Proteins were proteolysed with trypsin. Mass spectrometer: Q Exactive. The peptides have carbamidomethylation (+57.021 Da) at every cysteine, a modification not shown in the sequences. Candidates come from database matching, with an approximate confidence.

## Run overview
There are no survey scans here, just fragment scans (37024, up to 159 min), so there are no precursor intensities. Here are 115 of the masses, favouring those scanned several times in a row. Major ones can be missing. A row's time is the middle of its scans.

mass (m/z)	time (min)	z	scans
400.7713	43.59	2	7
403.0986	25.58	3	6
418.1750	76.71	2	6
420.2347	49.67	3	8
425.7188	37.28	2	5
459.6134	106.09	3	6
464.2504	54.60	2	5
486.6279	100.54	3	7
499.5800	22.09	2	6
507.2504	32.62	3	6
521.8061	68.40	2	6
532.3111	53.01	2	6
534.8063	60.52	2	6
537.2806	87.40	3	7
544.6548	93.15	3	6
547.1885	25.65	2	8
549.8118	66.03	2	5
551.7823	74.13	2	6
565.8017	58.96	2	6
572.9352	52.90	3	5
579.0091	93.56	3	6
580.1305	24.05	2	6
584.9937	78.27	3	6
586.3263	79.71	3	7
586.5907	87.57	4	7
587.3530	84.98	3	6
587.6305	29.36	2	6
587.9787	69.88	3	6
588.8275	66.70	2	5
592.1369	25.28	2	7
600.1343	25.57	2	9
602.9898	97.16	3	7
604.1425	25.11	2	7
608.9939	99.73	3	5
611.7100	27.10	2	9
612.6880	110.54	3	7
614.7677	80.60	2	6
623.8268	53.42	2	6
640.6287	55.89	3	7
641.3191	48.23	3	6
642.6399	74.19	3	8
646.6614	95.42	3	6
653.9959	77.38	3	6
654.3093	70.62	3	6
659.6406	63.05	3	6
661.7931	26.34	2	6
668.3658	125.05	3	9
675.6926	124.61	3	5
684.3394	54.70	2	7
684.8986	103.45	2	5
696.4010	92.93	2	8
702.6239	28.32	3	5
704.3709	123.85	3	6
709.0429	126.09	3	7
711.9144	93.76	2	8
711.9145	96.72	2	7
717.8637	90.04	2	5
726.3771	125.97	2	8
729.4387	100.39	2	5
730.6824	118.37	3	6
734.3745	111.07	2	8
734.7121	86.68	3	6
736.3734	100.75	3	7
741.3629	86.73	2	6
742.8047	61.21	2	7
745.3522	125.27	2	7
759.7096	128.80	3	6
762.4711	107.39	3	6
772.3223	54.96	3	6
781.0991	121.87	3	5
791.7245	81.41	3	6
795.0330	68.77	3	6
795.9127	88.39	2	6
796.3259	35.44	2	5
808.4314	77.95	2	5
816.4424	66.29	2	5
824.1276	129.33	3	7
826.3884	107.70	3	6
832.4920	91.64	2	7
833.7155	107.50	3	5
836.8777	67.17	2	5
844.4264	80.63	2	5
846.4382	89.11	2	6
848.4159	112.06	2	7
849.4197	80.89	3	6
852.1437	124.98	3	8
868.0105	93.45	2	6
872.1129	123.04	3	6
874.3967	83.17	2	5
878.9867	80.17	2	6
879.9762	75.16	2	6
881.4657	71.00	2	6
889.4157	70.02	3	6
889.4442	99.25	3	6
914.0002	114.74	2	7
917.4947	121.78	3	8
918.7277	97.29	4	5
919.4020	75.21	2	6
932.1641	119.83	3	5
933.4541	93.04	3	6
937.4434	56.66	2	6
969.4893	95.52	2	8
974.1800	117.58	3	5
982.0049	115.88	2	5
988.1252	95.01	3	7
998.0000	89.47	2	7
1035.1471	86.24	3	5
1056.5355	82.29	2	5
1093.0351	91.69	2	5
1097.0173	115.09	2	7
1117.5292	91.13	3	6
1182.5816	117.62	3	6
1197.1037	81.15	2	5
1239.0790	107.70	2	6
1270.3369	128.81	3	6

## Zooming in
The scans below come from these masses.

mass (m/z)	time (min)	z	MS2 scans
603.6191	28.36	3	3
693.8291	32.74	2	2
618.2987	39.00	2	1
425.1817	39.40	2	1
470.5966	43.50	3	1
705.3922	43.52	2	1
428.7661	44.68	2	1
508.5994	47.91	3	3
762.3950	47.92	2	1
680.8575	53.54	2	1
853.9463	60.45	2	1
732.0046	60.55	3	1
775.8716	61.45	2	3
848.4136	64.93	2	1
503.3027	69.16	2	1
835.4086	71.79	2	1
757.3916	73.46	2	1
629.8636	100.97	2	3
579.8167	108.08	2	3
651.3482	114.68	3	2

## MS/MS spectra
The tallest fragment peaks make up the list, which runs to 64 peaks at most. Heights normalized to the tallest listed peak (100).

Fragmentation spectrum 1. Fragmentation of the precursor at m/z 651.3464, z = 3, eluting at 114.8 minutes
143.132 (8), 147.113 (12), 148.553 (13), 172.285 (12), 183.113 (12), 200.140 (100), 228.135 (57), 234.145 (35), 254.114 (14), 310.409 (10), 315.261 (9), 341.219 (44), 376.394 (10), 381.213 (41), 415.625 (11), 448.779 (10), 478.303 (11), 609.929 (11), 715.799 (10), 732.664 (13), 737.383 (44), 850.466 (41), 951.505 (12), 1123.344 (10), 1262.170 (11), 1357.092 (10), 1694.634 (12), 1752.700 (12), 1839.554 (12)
Peaks accounted for: 147.113 y1+ | 234.145 y2+ | 381.213 y3+ | 737.383 y6+ | 850.466 y7+ | 228.135 b2+ | 341.219 b3+ | 200.140 a2+
Best candidate: NLLLSTTEETIEQVFSK (0.99)

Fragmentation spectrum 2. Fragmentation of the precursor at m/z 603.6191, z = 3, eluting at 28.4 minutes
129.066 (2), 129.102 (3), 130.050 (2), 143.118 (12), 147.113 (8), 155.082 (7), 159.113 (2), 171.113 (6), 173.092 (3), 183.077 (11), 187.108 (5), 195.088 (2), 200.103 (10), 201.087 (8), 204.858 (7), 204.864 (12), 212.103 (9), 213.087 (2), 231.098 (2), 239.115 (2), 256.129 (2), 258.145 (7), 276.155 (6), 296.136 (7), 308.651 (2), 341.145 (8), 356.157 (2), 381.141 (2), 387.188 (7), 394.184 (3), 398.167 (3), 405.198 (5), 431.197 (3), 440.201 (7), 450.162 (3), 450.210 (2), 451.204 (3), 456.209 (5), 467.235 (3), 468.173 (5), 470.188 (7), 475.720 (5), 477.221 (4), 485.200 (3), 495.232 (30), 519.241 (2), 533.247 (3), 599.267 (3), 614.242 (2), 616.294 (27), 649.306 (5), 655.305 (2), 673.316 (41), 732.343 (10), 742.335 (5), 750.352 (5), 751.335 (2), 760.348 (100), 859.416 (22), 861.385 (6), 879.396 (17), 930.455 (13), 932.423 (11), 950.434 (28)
Peaks accounted for: 147.113 y1+ | 276.155 y2+ | 405.198 y3+ | 519.241 y4+ | 616.294 y5+ | 308.651 y5++ | 673.316 y6+ | 760.348 y7+ | 859.416 y8+ | 930.455 y9+ | 200.103 b2+ | 394.184 b4+ | 495.232 b5+ | 649.306 b7+ | 750.352 b8+ | 879.396 b9+ | 440.201 b9++ | 950.434 b10+ | 475.720 b10++ | 129.102 y1-H2O+ | 258.145 y2-H2O+ | 387.188 y3-H2O+ | 599.267 y5-NH3+ | 655.305 y6-H2O+ | 742.335 y7-H2O+ | 183.077 b2-NH3+ | 239.115 b3-H2O+ | 477.221 b5-H2O+ | 732.343 b8-H2O+ | 861.385 b9-H2O+ | 431.197 b9-H2O++ | 932.423 b10-H2O+ | 467.235 a5+ | 143.118 int. AV-CO | 155.082 int. PG | 159.113 int. VS-CO | 171.113 int. AV | 173.092 int. EA-CO | 187.108 int. VS | 195.088 int. GH | 201.087 int. EA | 212.103 int. PN | 213.087 int. TE-H2O | 231.098 int. TE | 256.129 int. TPG | 296.136 int. GHT | 341.145 int. PNE | 356.157 int. SGPN | 398.167 int. GPNE | 456.209 int. PGTEA | 470.188 int. PNEE
Best candidate: AQGHTPGTEAVSGPNEEK (0.99)

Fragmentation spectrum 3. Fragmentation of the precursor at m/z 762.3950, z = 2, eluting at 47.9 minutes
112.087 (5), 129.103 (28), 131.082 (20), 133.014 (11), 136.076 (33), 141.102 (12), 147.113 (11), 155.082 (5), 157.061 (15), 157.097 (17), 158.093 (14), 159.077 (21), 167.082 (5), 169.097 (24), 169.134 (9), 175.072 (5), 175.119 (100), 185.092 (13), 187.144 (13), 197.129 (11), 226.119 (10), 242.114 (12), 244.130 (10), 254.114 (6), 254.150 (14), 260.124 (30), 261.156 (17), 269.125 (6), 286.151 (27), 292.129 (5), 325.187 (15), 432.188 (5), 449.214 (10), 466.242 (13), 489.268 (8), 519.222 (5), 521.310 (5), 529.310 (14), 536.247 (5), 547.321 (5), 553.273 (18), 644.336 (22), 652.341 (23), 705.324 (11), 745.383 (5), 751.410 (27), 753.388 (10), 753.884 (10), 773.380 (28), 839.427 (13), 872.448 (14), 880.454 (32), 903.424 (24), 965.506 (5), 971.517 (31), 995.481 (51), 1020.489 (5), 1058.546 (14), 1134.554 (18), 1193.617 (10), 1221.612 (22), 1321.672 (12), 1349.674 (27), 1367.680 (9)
Peaks accounted for: 175.119 y1+ | 466.242 y3+ | 553.273 y4+ | 652.341 y5+ | 751.410 y6+ | 880.454 y7+ | 995.481 y8+ | 159.077 b2+ | 260.124 b3+ | 529.310 b5+ | 644.336 b6+ | 773.380 b7+ | 872.448 b8+ | 971.517 b9+ | 1058.546 b10+ | 1221.612 b11+ | 1349.674 b12+ | 158.093 y1-NH3+ | 286.151 y2-NH3+ | 449.214 y3-NH3+ | 536.247 y4-NH3+ | 1134.554 y9-NH3+ | 242.114 b3-H2O+ | 131.082 a2+ | 745.383 a7+ | 1193.617 a11+ | 1321.672 a12+ | 753.388 p-H2O++ | 753.884 p-NH3++ | 292.129 int. YQ | 112.087 imm. R-NH3 | 136.076 imm. Y
Best candidate: SATLRDEVVSYQR (0.99)

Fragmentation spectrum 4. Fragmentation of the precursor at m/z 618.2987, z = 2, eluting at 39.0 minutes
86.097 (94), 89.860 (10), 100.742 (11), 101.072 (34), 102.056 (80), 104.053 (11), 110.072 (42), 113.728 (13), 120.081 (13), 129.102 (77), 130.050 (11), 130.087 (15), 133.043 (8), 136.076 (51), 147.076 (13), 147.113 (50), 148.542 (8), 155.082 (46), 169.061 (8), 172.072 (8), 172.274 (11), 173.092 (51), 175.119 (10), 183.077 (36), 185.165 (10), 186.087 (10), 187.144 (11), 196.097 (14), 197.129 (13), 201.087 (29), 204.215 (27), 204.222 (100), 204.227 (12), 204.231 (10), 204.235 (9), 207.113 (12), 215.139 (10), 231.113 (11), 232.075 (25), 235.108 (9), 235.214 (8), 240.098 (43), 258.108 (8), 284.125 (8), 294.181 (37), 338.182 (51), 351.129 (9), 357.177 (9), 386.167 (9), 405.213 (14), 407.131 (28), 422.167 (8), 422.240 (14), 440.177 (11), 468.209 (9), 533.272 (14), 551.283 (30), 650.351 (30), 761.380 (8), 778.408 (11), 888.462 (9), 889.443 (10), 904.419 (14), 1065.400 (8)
Peaks accounted for: 147.113 y1+ | 294.181 y2+ | 422.240 y3+ | 551.283 y4+ | 650.351 y5+ | 778.408 y6+ | 201.087 b2+ | 129.102 y1-H2O+ | 130.087 y1-NH3+ | 405.213 y3-NH3+ | 533.272 y4-H2O+ | 761.380 y6-NH3+ | 888.462 y7-H2O+ | 889.443 y7-NH3+ | 183.077 b2-H2O+ | 440.177 b4-H2O+ | 102.056 a1+ | 173.092 a2+ | 357.177 int. QVE | 386.167 int. EQQ | 101.072 imm. Q | 120.081 imm. F
Best candidate: EAEQQVEQFK (0.99)

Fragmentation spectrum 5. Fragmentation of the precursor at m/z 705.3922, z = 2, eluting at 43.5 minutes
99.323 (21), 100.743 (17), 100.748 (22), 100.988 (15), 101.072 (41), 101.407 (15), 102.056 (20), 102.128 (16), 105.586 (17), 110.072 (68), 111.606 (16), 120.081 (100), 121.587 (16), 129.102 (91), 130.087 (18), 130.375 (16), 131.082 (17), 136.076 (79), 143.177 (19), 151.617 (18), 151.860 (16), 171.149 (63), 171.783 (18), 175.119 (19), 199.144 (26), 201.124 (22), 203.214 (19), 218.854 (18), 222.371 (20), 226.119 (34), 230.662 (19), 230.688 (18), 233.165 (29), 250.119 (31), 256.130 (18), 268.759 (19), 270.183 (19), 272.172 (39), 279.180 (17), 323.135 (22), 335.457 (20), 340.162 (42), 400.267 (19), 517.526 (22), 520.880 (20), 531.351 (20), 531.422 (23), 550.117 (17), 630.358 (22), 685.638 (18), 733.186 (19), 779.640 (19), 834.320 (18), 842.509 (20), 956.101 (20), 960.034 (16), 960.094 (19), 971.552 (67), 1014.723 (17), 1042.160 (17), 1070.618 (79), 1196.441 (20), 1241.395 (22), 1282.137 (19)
Peaks accounted for: 175.119 y1+ | 272.172 y2+ | 400.267 y3+ | 630.358 y5+ | 842.509 y7+ | 971.552 y8+ | 1070.618 y9+ | 340.162 b3+ | 323.135 b3-NH3+ | 101.072 imm. Q | 102.056 imm. E
Best candidate: NPQVEVLETKPR (0.99)

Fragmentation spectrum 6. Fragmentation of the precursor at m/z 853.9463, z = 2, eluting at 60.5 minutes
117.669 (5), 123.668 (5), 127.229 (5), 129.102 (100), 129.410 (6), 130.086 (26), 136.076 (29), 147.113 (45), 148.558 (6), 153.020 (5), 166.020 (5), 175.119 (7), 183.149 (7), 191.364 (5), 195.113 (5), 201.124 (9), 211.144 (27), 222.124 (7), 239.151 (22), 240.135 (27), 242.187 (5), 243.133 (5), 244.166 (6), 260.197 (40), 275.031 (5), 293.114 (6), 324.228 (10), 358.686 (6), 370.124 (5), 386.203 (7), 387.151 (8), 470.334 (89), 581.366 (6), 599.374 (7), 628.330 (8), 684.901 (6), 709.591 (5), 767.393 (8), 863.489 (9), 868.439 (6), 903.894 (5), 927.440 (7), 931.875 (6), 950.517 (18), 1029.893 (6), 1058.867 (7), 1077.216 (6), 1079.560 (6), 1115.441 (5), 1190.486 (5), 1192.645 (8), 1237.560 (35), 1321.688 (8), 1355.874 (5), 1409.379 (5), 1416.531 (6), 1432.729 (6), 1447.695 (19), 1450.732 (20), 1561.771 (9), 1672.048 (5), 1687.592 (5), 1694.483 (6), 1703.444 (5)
Peaks accounted for: 147.113 y1+ | 260.197 y2+ | 470.334 y4+ | 599.374 y5+ | 863.489 y7+ | 950.517 y8+ | 1079.560 y9+ | 1192.645 y10+ | 1321.688 y11+ | 1450.732 y12+ | 386.203 b3+ | 628.330 b5+ | 1237.560 b10+ | 1447.695 b12+ | 129.102 y1-H2O+ | 130.086 y1-NH3+ | 242.187 y2-H2O+ | 581.366 y5-H2O+ | 1432.729 y12-H2O+ | 1561.771 y13-NH3+ | 239.151 b2-H2O+ | 240.135 b2-NH3+ | 927.440 b8-H2O+ | 183.149 int. PL-CO | 211.144 int. PL | 243.133 int. EL | 293.114 int. YE | 324.228 int. PLL | 387.151 int. QEE | 136.076 imm. Y
Best candidate: KQEELESTYEPLLK (0.99)

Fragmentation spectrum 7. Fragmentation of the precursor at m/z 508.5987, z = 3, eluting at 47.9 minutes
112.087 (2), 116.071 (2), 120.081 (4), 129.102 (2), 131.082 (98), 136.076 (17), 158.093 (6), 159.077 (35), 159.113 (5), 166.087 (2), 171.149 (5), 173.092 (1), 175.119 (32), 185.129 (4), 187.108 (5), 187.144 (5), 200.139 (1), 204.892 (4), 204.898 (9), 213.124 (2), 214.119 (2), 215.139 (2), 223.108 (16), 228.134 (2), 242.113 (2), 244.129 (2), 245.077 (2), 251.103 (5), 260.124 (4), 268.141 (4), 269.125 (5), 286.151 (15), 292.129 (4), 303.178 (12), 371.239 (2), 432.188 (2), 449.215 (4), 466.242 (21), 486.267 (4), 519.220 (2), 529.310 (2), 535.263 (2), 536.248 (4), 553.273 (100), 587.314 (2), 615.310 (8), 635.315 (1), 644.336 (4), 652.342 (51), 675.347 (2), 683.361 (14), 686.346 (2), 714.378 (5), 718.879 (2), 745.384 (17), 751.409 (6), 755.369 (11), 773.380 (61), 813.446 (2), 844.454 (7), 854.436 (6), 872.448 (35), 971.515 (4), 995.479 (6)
The same neutral mass as scan 3, in a different charge state and at about the same time. Shared peaks include scan 3's b8+, b9+, y1+, y3+, y4+, y5+, y6+ and y8+.
Peaks accounted for: 175.119 y1+ | 303.178 y2+ | 466.242 y3+ | 553.273 y4+ | 652.342 y5+ | 751.409 y6+ | 995.479 y8+ | 683.361 y11++ | 718.879 y12++ | 159.077 b2+ | 260.124 b3+ | 529.310 b5+ | 644.336 b6+ | 773.380 b7+ | 872.448 b8+ | 971.515 b9+ | 158.093 y1-NH3+ | 286.151 y2-NH3+ | 449.215 y3-NH3+ | 535.263 y4-H2O+ | 536.248 y4-NH3+ | 635.315 y5-NH3+ | 242.113 b3-H2O+ | 755.369 b7-H2O+ | 854.436 b8-H2O+ | 131.082 a2+ | 745.384 a7+ | 844.454 a8+ | 159.113 int. VS-CO | 173.092 int. AT | 187.108 int. VS | 187.144 int. TL-CO | 215.139 int. TL | 223.108 int. SY-CO | 245.077 int. DE | 251.103 int. SY | 292.129 int. YQ | 371.239 int. TLR | 486.267 int. TLRD | 112.087 imm. R-NH3 | 136.076 imm. Y
Best candidate: SATLRDEVVSYQR (0.99)

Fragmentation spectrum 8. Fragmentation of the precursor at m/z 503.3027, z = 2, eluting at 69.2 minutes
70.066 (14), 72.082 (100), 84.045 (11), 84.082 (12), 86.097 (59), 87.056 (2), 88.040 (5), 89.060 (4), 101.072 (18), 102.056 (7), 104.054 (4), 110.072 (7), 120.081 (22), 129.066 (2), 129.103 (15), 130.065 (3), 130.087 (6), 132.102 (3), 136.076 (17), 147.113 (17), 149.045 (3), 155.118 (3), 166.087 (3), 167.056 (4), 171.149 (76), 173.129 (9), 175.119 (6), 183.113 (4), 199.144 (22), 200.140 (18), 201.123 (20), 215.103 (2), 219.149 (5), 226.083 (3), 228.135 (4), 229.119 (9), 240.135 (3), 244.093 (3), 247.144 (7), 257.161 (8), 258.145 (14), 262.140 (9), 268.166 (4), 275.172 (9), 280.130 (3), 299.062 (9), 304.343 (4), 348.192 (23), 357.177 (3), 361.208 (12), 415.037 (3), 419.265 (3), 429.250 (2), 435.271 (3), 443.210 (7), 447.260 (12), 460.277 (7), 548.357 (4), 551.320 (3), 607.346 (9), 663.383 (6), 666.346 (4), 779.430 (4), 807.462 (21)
Peaks accounted for: 147.113 y1+ | 262.140 y2+ | 361.208 y3+ | 460.277 y4+ | 607.346 y5+ | 807.462 y7+ | 199.144 b2+ | 129.103 y1-H2O+ | 130.087 y1-NH3+ | 268.166 b3-H2O+ | 171.149 a2+ | 173.129 int. SI-CO | 183.113 int. SI-H2O | 201.123 int. SI | 215.103 int. VD | 219.149 int. FV-CO | 247.144 int. FV | 348.192 int. SIF | 447.260 int. VSIF | 72.082 imm. V | 84.082 imm. K-NH3 | 86.097 imm. L/I | 88.040 imm. D | 120.081 imm. F
Best candidate: VVSIFVVDK (0.99)

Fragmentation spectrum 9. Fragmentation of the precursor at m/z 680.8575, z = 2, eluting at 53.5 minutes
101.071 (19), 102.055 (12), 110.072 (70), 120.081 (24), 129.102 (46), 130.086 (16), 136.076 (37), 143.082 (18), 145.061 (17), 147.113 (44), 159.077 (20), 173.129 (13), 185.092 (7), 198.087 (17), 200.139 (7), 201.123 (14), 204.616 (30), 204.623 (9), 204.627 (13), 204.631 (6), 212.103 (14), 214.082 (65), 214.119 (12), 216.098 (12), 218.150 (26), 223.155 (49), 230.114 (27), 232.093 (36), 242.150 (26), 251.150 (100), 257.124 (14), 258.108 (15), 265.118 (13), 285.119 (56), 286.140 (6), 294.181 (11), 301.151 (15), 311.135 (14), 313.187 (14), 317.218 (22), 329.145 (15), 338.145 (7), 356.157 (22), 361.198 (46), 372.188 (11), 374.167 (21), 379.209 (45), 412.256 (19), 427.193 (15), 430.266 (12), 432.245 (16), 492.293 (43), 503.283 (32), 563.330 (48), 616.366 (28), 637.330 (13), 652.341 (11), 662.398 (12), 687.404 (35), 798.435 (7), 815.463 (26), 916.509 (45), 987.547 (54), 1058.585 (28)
Peaks accounted for: 147.113 y1+ | 218.150 y2+ | 317.218 y3+ | 432.245 y4+ | 503.283 y5+ | 616.366 y6+ | 687.404 y7+ | 815.463 y8+ | 916.509 y9+ | 987.547 y10+ | 1058.585 y11+ | 145.061 b2+ | 232.093 b3+ | 374.167 b5+ | 129.102 y1-H2O+ | 130.086 y1-NH3+ | 200.139 y2-H2O+ | 201.123 y2-NH3+ | 798.435 y8-NH3+ | 214.082 b3-H2O+ | 285.119 b4-H2O+ | 356.157 b5-H2O+ | 427.193 b6-H2O+ | 198.087 int. GSA-H2O | 212.103 int. SAA-H2O | 214.119 int. AAA | 216.098 int. GSA | 230.114 int. SAA | 286.140 int. ADV | 301.151 int. ATQ | 313.187 int. QAI | 372.188 int. AATQ | 101.071 imm. Q
Best candidate: SGSAAATQAIADVAK (0.99)

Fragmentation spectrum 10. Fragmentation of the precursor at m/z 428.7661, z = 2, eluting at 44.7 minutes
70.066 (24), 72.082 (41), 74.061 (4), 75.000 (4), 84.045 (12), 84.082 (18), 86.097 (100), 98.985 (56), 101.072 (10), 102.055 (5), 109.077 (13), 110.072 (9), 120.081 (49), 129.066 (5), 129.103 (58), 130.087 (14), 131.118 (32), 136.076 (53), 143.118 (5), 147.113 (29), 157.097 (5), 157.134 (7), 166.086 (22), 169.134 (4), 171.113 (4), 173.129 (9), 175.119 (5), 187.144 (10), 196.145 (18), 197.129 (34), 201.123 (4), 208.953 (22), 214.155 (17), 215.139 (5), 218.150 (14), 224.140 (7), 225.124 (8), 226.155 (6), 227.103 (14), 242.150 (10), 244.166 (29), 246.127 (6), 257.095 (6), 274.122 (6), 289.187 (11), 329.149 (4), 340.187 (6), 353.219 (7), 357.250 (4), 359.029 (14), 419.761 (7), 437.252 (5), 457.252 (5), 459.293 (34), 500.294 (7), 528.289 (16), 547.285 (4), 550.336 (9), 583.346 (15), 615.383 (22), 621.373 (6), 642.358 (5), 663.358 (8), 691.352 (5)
Peaks accounted for: 147.113 y1+ | 218.150 y2+ | 289.187 y3+ | 459.293 y5+ | 615.383 y7+ | 242.150 b2+ | 129.103 y1-H2O+ | 130.087 y1-NH3+ | 201.123 y2-NH3+ | 224.140 b2-H2O+ | 225.124 b2-NH3+ | 437.252 b5-H2O+ | 550.336 b6-H2O+ | 621.373 b7-H2O+ | 101.072 a1+ | 214.155 a2+ | 419.761 p-H2O++ | 72.082 imm. V | 84.045 imm. Q-NH3 | 84.082 imm. K-NH3 | 86.097 imm. L/I
Best candidate: QLGVGLAAK (0.99)

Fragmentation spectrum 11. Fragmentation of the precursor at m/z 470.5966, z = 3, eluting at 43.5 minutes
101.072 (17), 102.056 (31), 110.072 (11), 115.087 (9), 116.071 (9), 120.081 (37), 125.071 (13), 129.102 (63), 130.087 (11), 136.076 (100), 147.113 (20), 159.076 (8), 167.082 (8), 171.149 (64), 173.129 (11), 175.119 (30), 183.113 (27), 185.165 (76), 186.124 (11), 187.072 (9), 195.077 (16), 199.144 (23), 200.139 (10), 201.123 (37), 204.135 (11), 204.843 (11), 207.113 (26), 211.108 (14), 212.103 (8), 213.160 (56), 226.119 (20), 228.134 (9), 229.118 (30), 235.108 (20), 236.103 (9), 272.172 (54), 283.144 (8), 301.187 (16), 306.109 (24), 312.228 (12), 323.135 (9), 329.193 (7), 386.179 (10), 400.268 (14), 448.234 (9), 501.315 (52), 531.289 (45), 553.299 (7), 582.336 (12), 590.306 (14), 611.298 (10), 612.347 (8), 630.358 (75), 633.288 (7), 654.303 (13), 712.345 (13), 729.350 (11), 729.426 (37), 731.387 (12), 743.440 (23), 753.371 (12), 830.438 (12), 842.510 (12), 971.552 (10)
The same neutral mass as scan 5, in a different charge state and at about the same time. Shared peaks include that scan's y1+, y2+, y3+, y5+, y7+ and y8+.
Peaks accounted for: 175.119 y1+ | 272.172 y2+ | 400.268 y3+ | 501.315 y4+ | 630.358 y5+ | 743.440 y6+ | 842.510 y7+ | 971.552 y8+ | 212.103 b2+ | 612.347 y5-H2O+ | 195.077 b2-NH3+ | 323.135 b3-NH3+ | 553.299 int. PQVEV | 101.072 imm. Q | 102.056 imm. E
Best candidate: NPQVEVLETKPR (0.99)

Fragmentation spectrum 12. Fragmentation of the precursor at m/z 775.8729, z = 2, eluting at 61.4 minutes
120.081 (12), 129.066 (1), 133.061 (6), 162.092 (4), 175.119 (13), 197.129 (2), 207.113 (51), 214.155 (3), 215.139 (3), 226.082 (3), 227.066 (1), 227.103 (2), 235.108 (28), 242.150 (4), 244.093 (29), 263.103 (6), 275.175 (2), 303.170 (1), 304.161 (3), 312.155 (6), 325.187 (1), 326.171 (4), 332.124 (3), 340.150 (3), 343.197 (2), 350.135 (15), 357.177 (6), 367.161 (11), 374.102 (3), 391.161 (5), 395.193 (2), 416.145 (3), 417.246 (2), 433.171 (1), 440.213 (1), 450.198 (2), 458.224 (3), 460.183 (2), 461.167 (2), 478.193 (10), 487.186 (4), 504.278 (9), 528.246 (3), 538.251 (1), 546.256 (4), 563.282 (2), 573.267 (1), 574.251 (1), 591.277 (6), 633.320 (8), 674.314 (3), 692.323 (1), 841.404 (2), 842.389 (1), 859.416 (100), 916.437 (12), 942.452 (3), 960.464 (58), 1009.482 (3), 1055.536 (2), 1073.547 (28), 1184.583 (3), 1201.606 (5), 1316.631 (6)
Peaks accounted for: 175.119 y1+ | 304.161 y2+ | 417.246 y3+ | 504.278 y4+ | 633.320 y5+ | 859.416 y7+ | 960.464 y8+ | 1073.547 y9+ | 1201.606 y10+ | 1316.631 y11+ | 235.108 b2+ | 350.135 b3+ | 478.193 b4+ | 591.277 b5+ | 692.323 b6+ | 841.404 y7-H2O+ | 842.389 y7-NH3+ | 942.452 y8-H2O+ | 1055.536 y9-H2O+ | 1184.583 y10-NH3+ | 332.124 b3-H2O+ | 460.183 b4-H2O+ | 461.167 b4-NH3+ | 573.267 b5-H2O+ | 574.251 b5-NH3+ | 674.314 b6-H2O+ | 207.113 a2+ | 450.198 a4+ | 563.282 a5+ | 197.129 int. LT-H2O | 214.155 int. QL-CO | 215.139 int. LT | 227.103 int. PE | 242.150 int. QL | 244.093 int. DQ | 263.103 int. FD | 325.187 int. QLT-H2O | 343.197 int. QLT | 357.177 int. DQL | 391.161 int. FDQ | 458.224 int. DQLT | 120.081 imm. F
Best candidate: SFDQLTPEESIER (0.99)

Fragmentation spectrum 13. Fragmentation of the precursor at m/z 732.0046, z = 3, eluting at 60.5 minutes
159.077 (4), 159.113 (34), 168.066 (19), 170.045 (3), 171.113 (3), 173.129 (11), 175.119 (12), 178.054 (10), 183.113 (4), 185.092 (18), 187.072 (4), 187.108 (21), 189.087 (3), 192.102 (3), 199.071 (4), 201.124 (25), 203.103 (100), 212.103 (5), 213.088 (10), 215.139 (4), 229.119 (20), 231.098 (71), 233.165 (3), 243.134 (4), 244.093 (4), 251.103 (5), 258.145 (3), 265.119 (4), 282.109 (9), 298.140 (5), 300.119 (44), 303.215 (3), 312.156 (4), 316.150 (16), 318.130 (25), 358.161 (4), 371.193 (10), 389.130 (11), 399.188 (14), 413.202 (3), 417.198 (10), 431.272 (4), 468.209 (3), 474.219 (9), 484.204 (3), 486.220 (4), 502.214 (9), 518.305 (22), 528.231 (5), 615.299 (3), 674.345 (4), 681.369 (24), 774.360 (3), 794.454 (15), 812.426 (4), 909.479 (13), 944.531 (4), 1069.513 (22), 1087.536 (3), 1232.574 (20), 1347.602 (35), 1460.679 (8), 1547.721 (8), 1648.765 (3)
Peaks accounted for: 303.215 y2+ | 431.272 y3+ | 518.305 y4+ | 681.369 y5+ | 794.454 y6+ | 909.479 y7+ | 1069.513 y8+ | 1232.574 y9+ | 1347.602 y10+ | 1460.679 y11+ | 1547.721 y12+ | 774.360 y12++ | 1648.765 y13+ | 231.098 b2+ | 318.130 b3+ | 417.198 b4+ | 213.088 b2-H2O+ | 300.119 b3-H2O+ | 399.188 b4-H2O+ | 528.231 b5-H2O+ | 203.103 a2+ | 159.113 int. SV-CO | 173.129 int. SI-CO | 183.113 int. SI-H2O | 187.108 int. SV | 189.087 int. TS | 201.124 int. SI | 229.119 int. VE | 251.103 int. YS | 298.140 int. ESV-H2O | 316.150 int. ESV
Best candidate: TESVETSIDYCDIYSQRK (0.99)

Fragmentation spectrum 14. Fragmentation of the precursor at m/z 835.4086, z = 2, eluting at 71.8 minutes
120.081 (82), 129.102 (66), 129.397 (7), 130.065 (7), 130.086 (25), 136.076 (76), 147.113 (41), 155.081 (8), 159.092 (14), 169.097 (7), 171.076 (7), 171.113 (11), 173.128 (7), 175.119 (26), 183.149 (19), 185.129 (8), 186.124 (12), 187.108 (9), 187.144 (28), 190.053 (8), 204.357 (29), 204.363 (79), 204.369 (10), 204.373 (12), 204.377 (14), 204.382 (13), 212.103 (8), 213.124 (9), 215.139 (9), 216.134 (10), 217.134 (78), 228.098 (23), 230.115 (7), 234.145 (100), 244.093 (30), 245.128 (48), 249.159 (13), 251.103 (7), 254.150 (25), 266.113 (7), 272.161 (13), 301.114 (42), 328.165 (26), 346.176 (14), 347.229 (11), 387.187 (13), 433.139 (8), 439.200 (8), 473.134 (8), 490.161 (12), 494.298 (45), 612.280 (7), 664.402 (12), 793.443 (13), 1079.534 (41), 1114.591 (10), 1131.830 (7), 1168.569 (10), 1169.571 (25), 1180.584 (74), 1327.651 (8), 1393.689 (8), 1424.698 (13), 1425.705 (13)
Peaks accounted for: 147.113 y1+ | 234.145 y2+ | 347.229 y3+ | 494.298 y4+ | 664.402 y6+ | 793.443 y7+ | 1079.534 y10+ | 1180.584 y11+ | 1327.651 y12+ | 1424.698 y13+ | 129.102 y1-H2O+ | 130.086 y1-NH3+ | 216.134 y2-H2O+ | 228.098 b3-H2O+ | 328.165 int. TPF-H2O | 346.176 int. TPF | 120.081 imm. F | 1425.705 y13+ isotope
Best candidate: GSTPFTGNDEGIFISK (0.99)

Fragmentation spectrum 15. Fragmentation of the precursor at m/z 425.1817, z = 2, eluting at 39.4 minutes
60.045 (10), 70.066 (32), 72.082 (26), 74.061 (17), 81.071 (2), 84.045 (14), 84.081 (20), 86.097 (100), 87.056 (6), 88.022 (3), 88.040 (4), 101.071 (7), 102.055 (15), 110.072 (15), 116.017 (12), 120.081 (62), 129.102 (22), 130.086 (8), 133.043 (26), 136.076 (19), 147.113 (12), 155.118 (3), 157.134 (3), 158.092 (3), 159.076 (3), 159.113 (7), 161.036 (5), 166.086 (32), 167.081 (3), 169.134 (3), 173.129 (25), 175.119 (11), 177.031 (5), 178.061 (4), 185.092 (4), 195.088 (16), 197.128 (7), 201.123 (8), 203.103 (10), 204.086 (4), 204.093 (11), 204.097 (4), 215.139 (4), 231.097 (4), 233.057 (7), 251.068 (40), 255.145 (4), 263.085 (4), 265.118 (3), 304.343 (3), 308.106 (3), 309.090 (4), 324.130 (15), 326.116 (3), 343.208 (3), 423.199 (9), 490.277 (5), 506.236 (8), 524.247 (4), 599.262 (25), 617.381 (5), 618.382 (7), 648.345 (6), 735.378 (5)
Peaks accounted for: 166.086 y1+ | 326.116 y2+ | 195.088 b2+ | 324.130 b3+ | 423.199 b4+ | 524.247 b5+ | 308.106 y2-H2O+ | 506.236 b5-H2O+ | 72.082 imm. V | 74.061 imm. T | 84.045 imm. E-H2O | 102.055 imm. E | 110.072 imm. H | 120.081 imm. F | 133.043 imm. C(cam)
Best candidate: GHEVTCF (0.75) / anything else (0.25)

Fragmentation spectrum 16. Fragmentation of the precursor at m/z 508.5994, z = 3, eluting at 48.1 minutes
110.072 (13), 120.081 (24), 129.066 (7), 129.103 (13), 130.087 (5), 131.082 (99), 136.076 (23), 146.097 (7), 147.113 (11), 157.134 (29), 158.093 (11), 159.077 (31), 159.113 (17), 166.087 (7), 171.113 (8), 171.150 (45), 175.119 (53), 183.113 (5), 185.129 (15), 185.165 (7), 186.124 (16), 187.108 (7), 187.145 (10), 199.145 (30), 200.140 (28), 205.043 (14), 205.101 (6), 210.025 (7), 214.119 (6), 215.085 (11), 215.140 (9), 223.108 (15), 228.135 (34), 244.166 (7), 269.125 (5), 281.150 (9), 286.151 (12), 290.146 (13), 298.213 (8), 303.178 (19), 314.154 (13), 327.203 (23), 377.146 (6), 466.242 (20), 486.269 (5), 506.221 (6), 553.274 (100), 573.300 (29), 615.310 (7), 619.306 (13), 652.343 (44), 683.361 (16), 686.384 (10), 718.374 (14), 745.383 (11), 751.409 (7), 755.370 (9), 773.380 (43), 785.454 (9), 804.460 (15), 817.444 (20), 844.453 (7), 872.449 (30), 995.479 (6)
The same neutral mass as scan 3, in a different charge state and at about the same time. Shared peaks include that scan's b7+, b8+, y1+, y3+, y4+, y5+, y6+ and y8+.
Peaks accounted for: 175.119 y1+ | 303.178 y2+ | 466.242 y3+ | 553.274 y4+ | 652.343 y5+ | 751.409 y6+ | 995.479 y8+ | 683.361 y11++ | 159.077 b2+ | 773.380 b7+ | 872.449 b8+ | 158.093 y1-NH3+ | 286.151 y2-NH3+ | 755.370 b7-H2O+ | 131.082 a2+ | 745.383 a7+ | 844.453 a8+ | 159.113 int. VS-CO | 171.150 int. VV-CO | 187.108 int. VS | 187.145 int. TL-CO | 199.145 int. VV | 215.140 int. TL | 486.269 int. TLRD | 136.076 imm. Y
Best candidate: SATLRDEVVSYQR (0.99)

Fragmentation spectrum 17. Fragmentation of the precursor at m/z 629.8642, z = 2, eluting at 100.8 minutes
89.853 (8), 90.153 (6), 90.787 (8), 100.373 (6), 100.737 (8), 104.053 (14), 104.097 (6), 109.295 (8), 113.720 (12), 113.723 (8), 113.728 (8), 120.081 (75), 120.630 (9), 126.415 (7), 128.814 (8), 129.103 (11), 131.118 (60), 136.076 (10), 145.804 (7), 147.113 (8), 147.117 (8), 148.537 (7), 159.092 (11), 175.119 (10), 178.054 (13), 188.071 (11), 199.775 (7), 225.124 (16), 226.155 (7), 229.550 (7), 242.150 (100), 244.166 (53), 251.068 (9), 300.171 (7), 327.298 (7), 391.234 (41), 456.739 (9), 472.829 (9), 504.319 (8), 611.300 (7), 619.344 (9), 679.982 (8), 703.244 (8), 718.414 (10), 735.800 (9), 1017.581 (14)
Peaks accounted for: 147.113 y1+ | 244.166 y2+ | 391.234 y3+ | 504.319 y4+ | 619.344 y5+ | 718.414 y6+ | 1017.581 y8+ | 242.150 b2+ | 129.103 y1-H2O+ | 226.155 y2-H2O+ | 225.124 b2-NH3+ | 300.171 int. LW | 120.081 imm. F | 159.092 imm. W
Best candidate: LQLWVDIFPK (0.99)

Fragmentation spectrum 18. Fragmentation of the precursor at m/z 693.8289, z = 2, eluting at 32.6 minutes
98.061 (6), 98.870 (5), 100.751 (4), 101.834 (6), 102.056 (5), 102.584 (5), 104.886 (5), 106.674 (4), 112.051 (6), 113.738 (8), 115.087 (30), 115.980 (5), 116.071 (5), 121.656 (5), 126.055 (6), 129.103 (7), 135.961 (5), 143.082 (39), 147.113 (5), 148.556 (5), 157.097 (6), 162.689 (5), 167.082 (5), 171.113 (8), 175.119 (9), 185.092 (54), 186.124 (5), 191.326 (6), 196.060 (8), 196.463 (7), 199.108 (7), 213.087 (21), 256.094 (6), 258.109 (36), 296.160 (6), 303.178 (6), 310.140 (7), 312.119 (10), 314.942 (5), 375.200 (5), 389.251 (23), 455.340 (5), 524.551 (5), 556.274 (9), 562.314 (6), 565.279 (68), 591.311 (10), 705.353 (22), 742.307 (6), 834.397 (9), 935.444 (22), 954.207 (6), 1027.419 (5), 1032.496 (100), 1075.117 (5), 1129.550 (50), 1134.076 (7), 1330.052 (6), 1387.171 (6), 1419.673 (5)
Peaks accounted for: 175.119 y1+ | 389.251 y3+ | 591.311 y5+ | 705.353 y6+ | 834.397 y7+ | 935.444 y8+ | 1032.496 y9+ | 1129.550 y10+ | 565.279 y10++ | 143.082 b2+ | 258.109 b3+ | 556.274 y10-H2O++ | 115.087 a2+ | 171.113 int. PT-CO | 185.092 int. DP-CO | 199.108 int. PT | 213.087 int. DP | 296.160 int. PPT | 310.140 int. DPP | 102.056 imm. E
Best candidate: AADPPTENSDITR (0.99)

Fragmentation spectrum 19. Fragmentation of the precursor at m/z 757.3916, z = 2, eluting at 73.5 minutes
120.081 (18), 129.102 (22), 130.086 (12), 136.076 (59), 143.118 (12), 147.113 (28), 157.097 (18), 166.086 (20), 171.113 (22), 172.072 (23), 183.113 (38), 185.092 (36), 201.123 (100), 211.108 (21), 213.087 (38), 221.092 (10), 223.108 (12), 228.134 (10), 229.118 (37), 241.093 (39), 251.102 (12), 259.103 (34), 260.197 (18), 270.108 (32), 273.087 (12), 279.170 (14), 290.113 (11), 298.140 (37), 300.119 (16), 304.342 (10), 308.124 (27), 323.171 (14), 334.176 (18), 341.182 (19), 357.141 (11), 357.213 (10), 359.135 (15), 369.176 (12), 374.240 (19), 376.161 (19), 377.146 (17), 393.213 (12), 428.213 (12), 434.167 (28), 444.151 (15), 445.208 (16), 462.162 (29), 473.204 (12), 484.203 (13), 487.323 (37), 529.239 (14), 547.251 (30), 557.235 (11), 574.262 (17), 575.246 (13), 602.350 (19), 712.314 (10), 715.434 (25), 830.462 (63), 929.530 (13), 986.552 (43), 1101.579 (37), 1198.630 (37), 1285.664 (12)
Peaks accounted for: 147.113 y1+ | 260.197 y2+ | 374.240 y3+ | 487.323 y4+ | 602.350 y5+ | 715.434 y6+ | 830.462 y7+ | 929.530 y8+ | 986.552 y9+ | 1101.579 y10+ | 1198.630 y11+ | 1285.664 y12+ | 229.118 b2+ | 129.102 y1-H2O+ | 130.086 y1-NH3+ | 357.213 y3-NH3+ | 211.108 b2-H2O+ | 298.140 b3-H2O+ | 201.123 a2+ | 270.108 int. PDG | 300.119 int. SPD | 357.141 int. SPDG | 369.176 int. PDGV | 484.203 int. PDGVD
Best candidate: EVSPDGVDLDLNLK (0.99)

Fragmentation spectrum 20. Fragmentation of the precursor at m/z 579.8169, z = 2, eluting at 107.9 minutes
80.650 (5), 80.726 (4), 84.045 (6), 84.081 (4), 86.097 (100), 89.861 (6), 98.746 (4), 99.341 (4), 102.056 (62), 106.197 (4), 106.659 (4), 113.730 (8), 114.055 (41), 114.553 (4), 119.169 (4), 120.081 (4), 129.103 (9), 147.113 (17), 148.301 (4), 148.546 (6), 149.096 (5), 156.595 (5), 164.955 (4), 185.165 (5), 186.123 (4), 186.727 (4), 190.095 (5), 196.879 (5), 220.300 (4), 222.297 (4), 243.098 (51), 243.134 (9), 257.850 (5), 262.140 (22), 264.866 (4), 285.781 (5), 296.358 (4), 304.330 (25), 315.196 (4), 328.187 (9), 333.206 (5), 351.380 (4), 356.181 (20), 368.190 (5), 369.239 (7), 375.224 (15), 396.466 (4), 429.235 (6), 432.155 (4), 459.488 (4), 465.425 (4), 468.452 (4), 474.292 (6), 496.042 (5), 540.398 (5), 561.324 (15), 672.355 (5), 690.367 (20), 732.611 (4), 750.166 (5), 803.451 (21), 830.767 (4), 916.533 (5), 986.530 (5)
Peaks accounted for: 147.113 y1+ | 262.140 y2+ | 375.224 y3+ | 474.292 y4+ | 561.324 y5+ | 690.367 y6+ | 803.451 y7+ | 916.533 y8+ | 114.055 b1+ | 243.098 b2+ | 356.181 b3+ | 129.103 y1-H2O+ | 672.355 y6-H2O+ | 328.187 a3+ | 243.134 int. EL | 429.235 int. LESV | 84.045 imm. E-H2O | 84.081 imm. K-NH3 | 86.097 imm. L/I | 102.056 imm. E
Best candidate: [+42.0106]-AELLESVIDK (0.99)

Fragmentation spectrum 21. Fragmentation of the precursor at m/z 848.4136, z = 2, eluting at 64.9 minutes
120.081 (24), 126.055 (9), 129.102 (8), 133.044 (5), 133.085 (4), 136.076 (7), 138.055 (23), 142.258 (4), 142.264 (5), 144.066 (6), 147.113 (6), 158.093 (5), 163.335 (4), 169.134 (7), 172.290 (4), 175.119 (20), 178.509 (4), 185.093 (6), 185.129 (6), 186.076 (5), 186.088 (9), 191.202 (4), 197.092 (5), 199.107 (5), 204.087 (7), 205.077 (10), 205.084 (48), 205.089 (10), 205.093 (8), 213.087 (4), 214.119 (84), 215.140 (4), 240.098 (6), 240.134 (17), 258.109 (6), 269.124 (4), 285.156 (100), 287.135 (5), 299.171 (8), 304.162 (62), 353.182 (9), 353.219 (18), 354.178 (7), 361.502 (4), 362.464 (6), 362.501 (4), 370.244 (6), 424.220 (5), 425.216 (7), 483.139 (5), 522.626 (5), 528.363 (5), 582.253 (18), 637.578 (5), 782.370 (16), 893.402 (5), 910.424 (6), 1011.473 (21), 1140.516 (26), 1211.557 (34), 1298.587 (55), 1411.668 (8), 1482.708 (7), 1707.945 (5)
Peaks accounted for: 175.119 y1+ | 304.162 y2+ | 582.253 y4+ | 782.370 y6+ | 910.424 y7+ | 1011.473 y8+ | 1140.516 y9+ | 1211.557 y10+ | 1298.587 y11+ | 1411.668 y12+ | 1482.708 y13+ | 214.119 b2+ | 285.156 b3+ | 158.093 y1-NH3+ | 287.135 y2-NH3+ | 893.402 y7-NH3+ | 197.092 b2-NH3+ | 185.129 int. AL | 186.088 int. NA | 299.171 int. NAL | 136.076 imm. Y
Best candidate: VNALSAETQSLYDER (0.99)

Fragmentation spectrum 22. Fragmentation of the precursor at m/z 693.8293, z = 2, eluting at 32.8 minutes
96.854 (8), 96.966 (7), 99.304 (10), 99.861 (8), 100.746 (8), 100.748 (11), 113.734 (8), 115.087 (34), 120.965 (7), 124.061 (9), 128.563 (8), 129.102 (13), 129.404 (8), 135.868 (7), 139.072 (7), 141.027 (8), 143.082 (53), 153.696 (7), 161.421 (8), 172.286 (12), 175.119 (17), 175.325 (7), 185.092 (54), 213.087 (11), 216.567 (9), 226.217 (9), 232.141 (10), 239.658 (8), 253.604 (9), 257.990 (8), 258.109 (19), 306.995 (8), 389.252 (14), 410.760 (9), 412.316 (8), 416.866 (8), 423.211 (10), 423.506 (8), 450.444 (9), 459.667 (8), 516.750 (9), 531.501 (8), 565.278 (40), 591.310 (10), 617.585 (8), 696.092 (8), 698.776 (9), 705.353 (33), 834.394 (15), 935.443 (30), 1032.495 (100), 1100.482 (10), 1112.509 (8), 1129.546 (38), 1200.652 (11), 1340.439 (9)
Same precursor as scan 18 and at about the same time. Recurring here: that scan's y3+, y5+, y6+, y7+, y8+, y9+, y10+ and y10++.
Peaks accounted for: 175.119 y1+ | 389.252 y3+ | 591.310 y5+ | 705.353 y6+ | 834.394 y7+ | 935.443 y8+ | 1032.495 y9+ | 516.750 y9++ | 1129.546 y10+ | 565.278 y10++ | 143.082 b2+ | 258.109 b3+ | 115.087 a2+ | 185.092 int. DP-CO | 213.087 int. DP
Best candidate: AADPPTENSDITR (0.99)

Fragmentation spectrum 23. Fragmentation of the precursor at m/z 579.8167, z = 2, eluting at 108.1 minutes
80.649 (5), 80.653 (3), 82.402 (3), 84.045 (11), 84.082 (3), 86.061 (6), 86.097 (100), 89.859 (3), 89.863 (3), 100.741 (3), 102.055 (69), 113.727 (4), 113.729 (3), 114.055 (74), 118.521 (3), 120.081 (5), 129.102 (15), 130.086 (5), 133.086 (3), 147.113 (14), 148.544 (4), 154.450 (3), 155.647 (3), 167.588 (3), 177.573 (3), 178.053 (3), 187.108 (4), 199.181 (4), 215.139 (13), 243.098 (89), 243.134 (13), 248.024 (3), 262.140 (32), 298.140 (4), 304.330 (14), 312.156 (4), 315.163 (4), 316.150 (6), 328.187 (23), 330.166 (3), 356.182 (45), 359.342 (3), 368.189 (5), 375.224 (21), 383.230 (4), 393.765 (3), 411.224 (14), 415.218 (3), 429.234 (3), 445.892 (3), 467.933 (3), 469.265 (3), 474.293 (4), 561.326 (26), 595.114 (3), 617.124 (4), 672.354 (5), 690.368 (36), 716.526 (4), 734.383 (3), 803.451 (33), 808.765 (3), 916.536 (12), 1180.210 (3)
The same precursor as scan 20 and at about the same time. Recurring here: scan 20's y1+, y2+, y3+, y4+, y5+, y6+, y7+ and y8+.
Peaks accounted for: 147.113 y1+ | 262.140 y2+ | 375.224 y3+ | 474.293 y4+ | 561.326 y5+ | 690.368 y6+ | 803.451 y7+ | 916.536 y8+ | 114.055 b1+ | 243.098 b2+ | 356.182 b3+ | 469.265 b4+ | 129.102 y1-H2O+ | 130.086 y1-NH3+ | 672.354 y6-H2O+ | 86.061 a1+ | 328.187 a3+ | 187.108 int. SV | 215.139 int. EL-CO | 243.134 int. EL | 298.140 int. ESV-H2O | 312.156 int. LES-H2O | 316.150 int. ESV | 330.166 int. LES | 415.218 int. SVID | 429.234 int. LESV | 84.045 imm. E-H2O | 84.082 imm. K-NH3 | 86.097 imm. L/I | 102.055 imm. E
Best candidate: [+42.0106]-AELLESVIDK (0.99)

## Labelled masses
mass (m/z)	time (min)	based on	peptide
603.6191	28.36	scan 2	AQGHTPGTEAVSGPNEEK
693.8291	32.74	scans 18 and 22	AADPPTENSDITR
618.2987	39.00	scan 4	EAEQQVEQFK
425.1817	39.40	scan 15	GHEVTCF (uncertain)
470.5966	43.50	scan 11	NPQVEVLETKPR
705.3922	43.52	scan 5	NPQVEVLETKPR
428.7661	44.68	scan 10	QLGVGLAAK
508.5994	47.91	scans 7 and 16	SATLRDEVVSYQR
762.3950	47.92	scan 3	SATLRDEVVSYQR
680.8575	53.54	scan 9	SGSAAATQAIADVAK
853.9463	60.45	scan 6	KQEELESTYEPLLK
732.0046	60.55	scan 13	TESVETSIDYCDIYSQRK
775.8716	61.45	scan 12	SFDQLTPEESIER
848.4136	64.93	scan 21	VNALSAETQSLYDER
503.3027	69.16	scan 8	VVSIFVVDK
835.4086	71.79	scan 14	GSTPFTGNDEGIFISK
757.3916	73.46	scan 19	EVSPDGVDLDLNLK
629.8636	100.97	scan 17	LQLWVDIFPK
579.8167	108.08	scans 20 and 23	[+42.0106]-AELLESVIDK
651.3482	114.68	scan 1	NLLLSTTEETIEQVFSK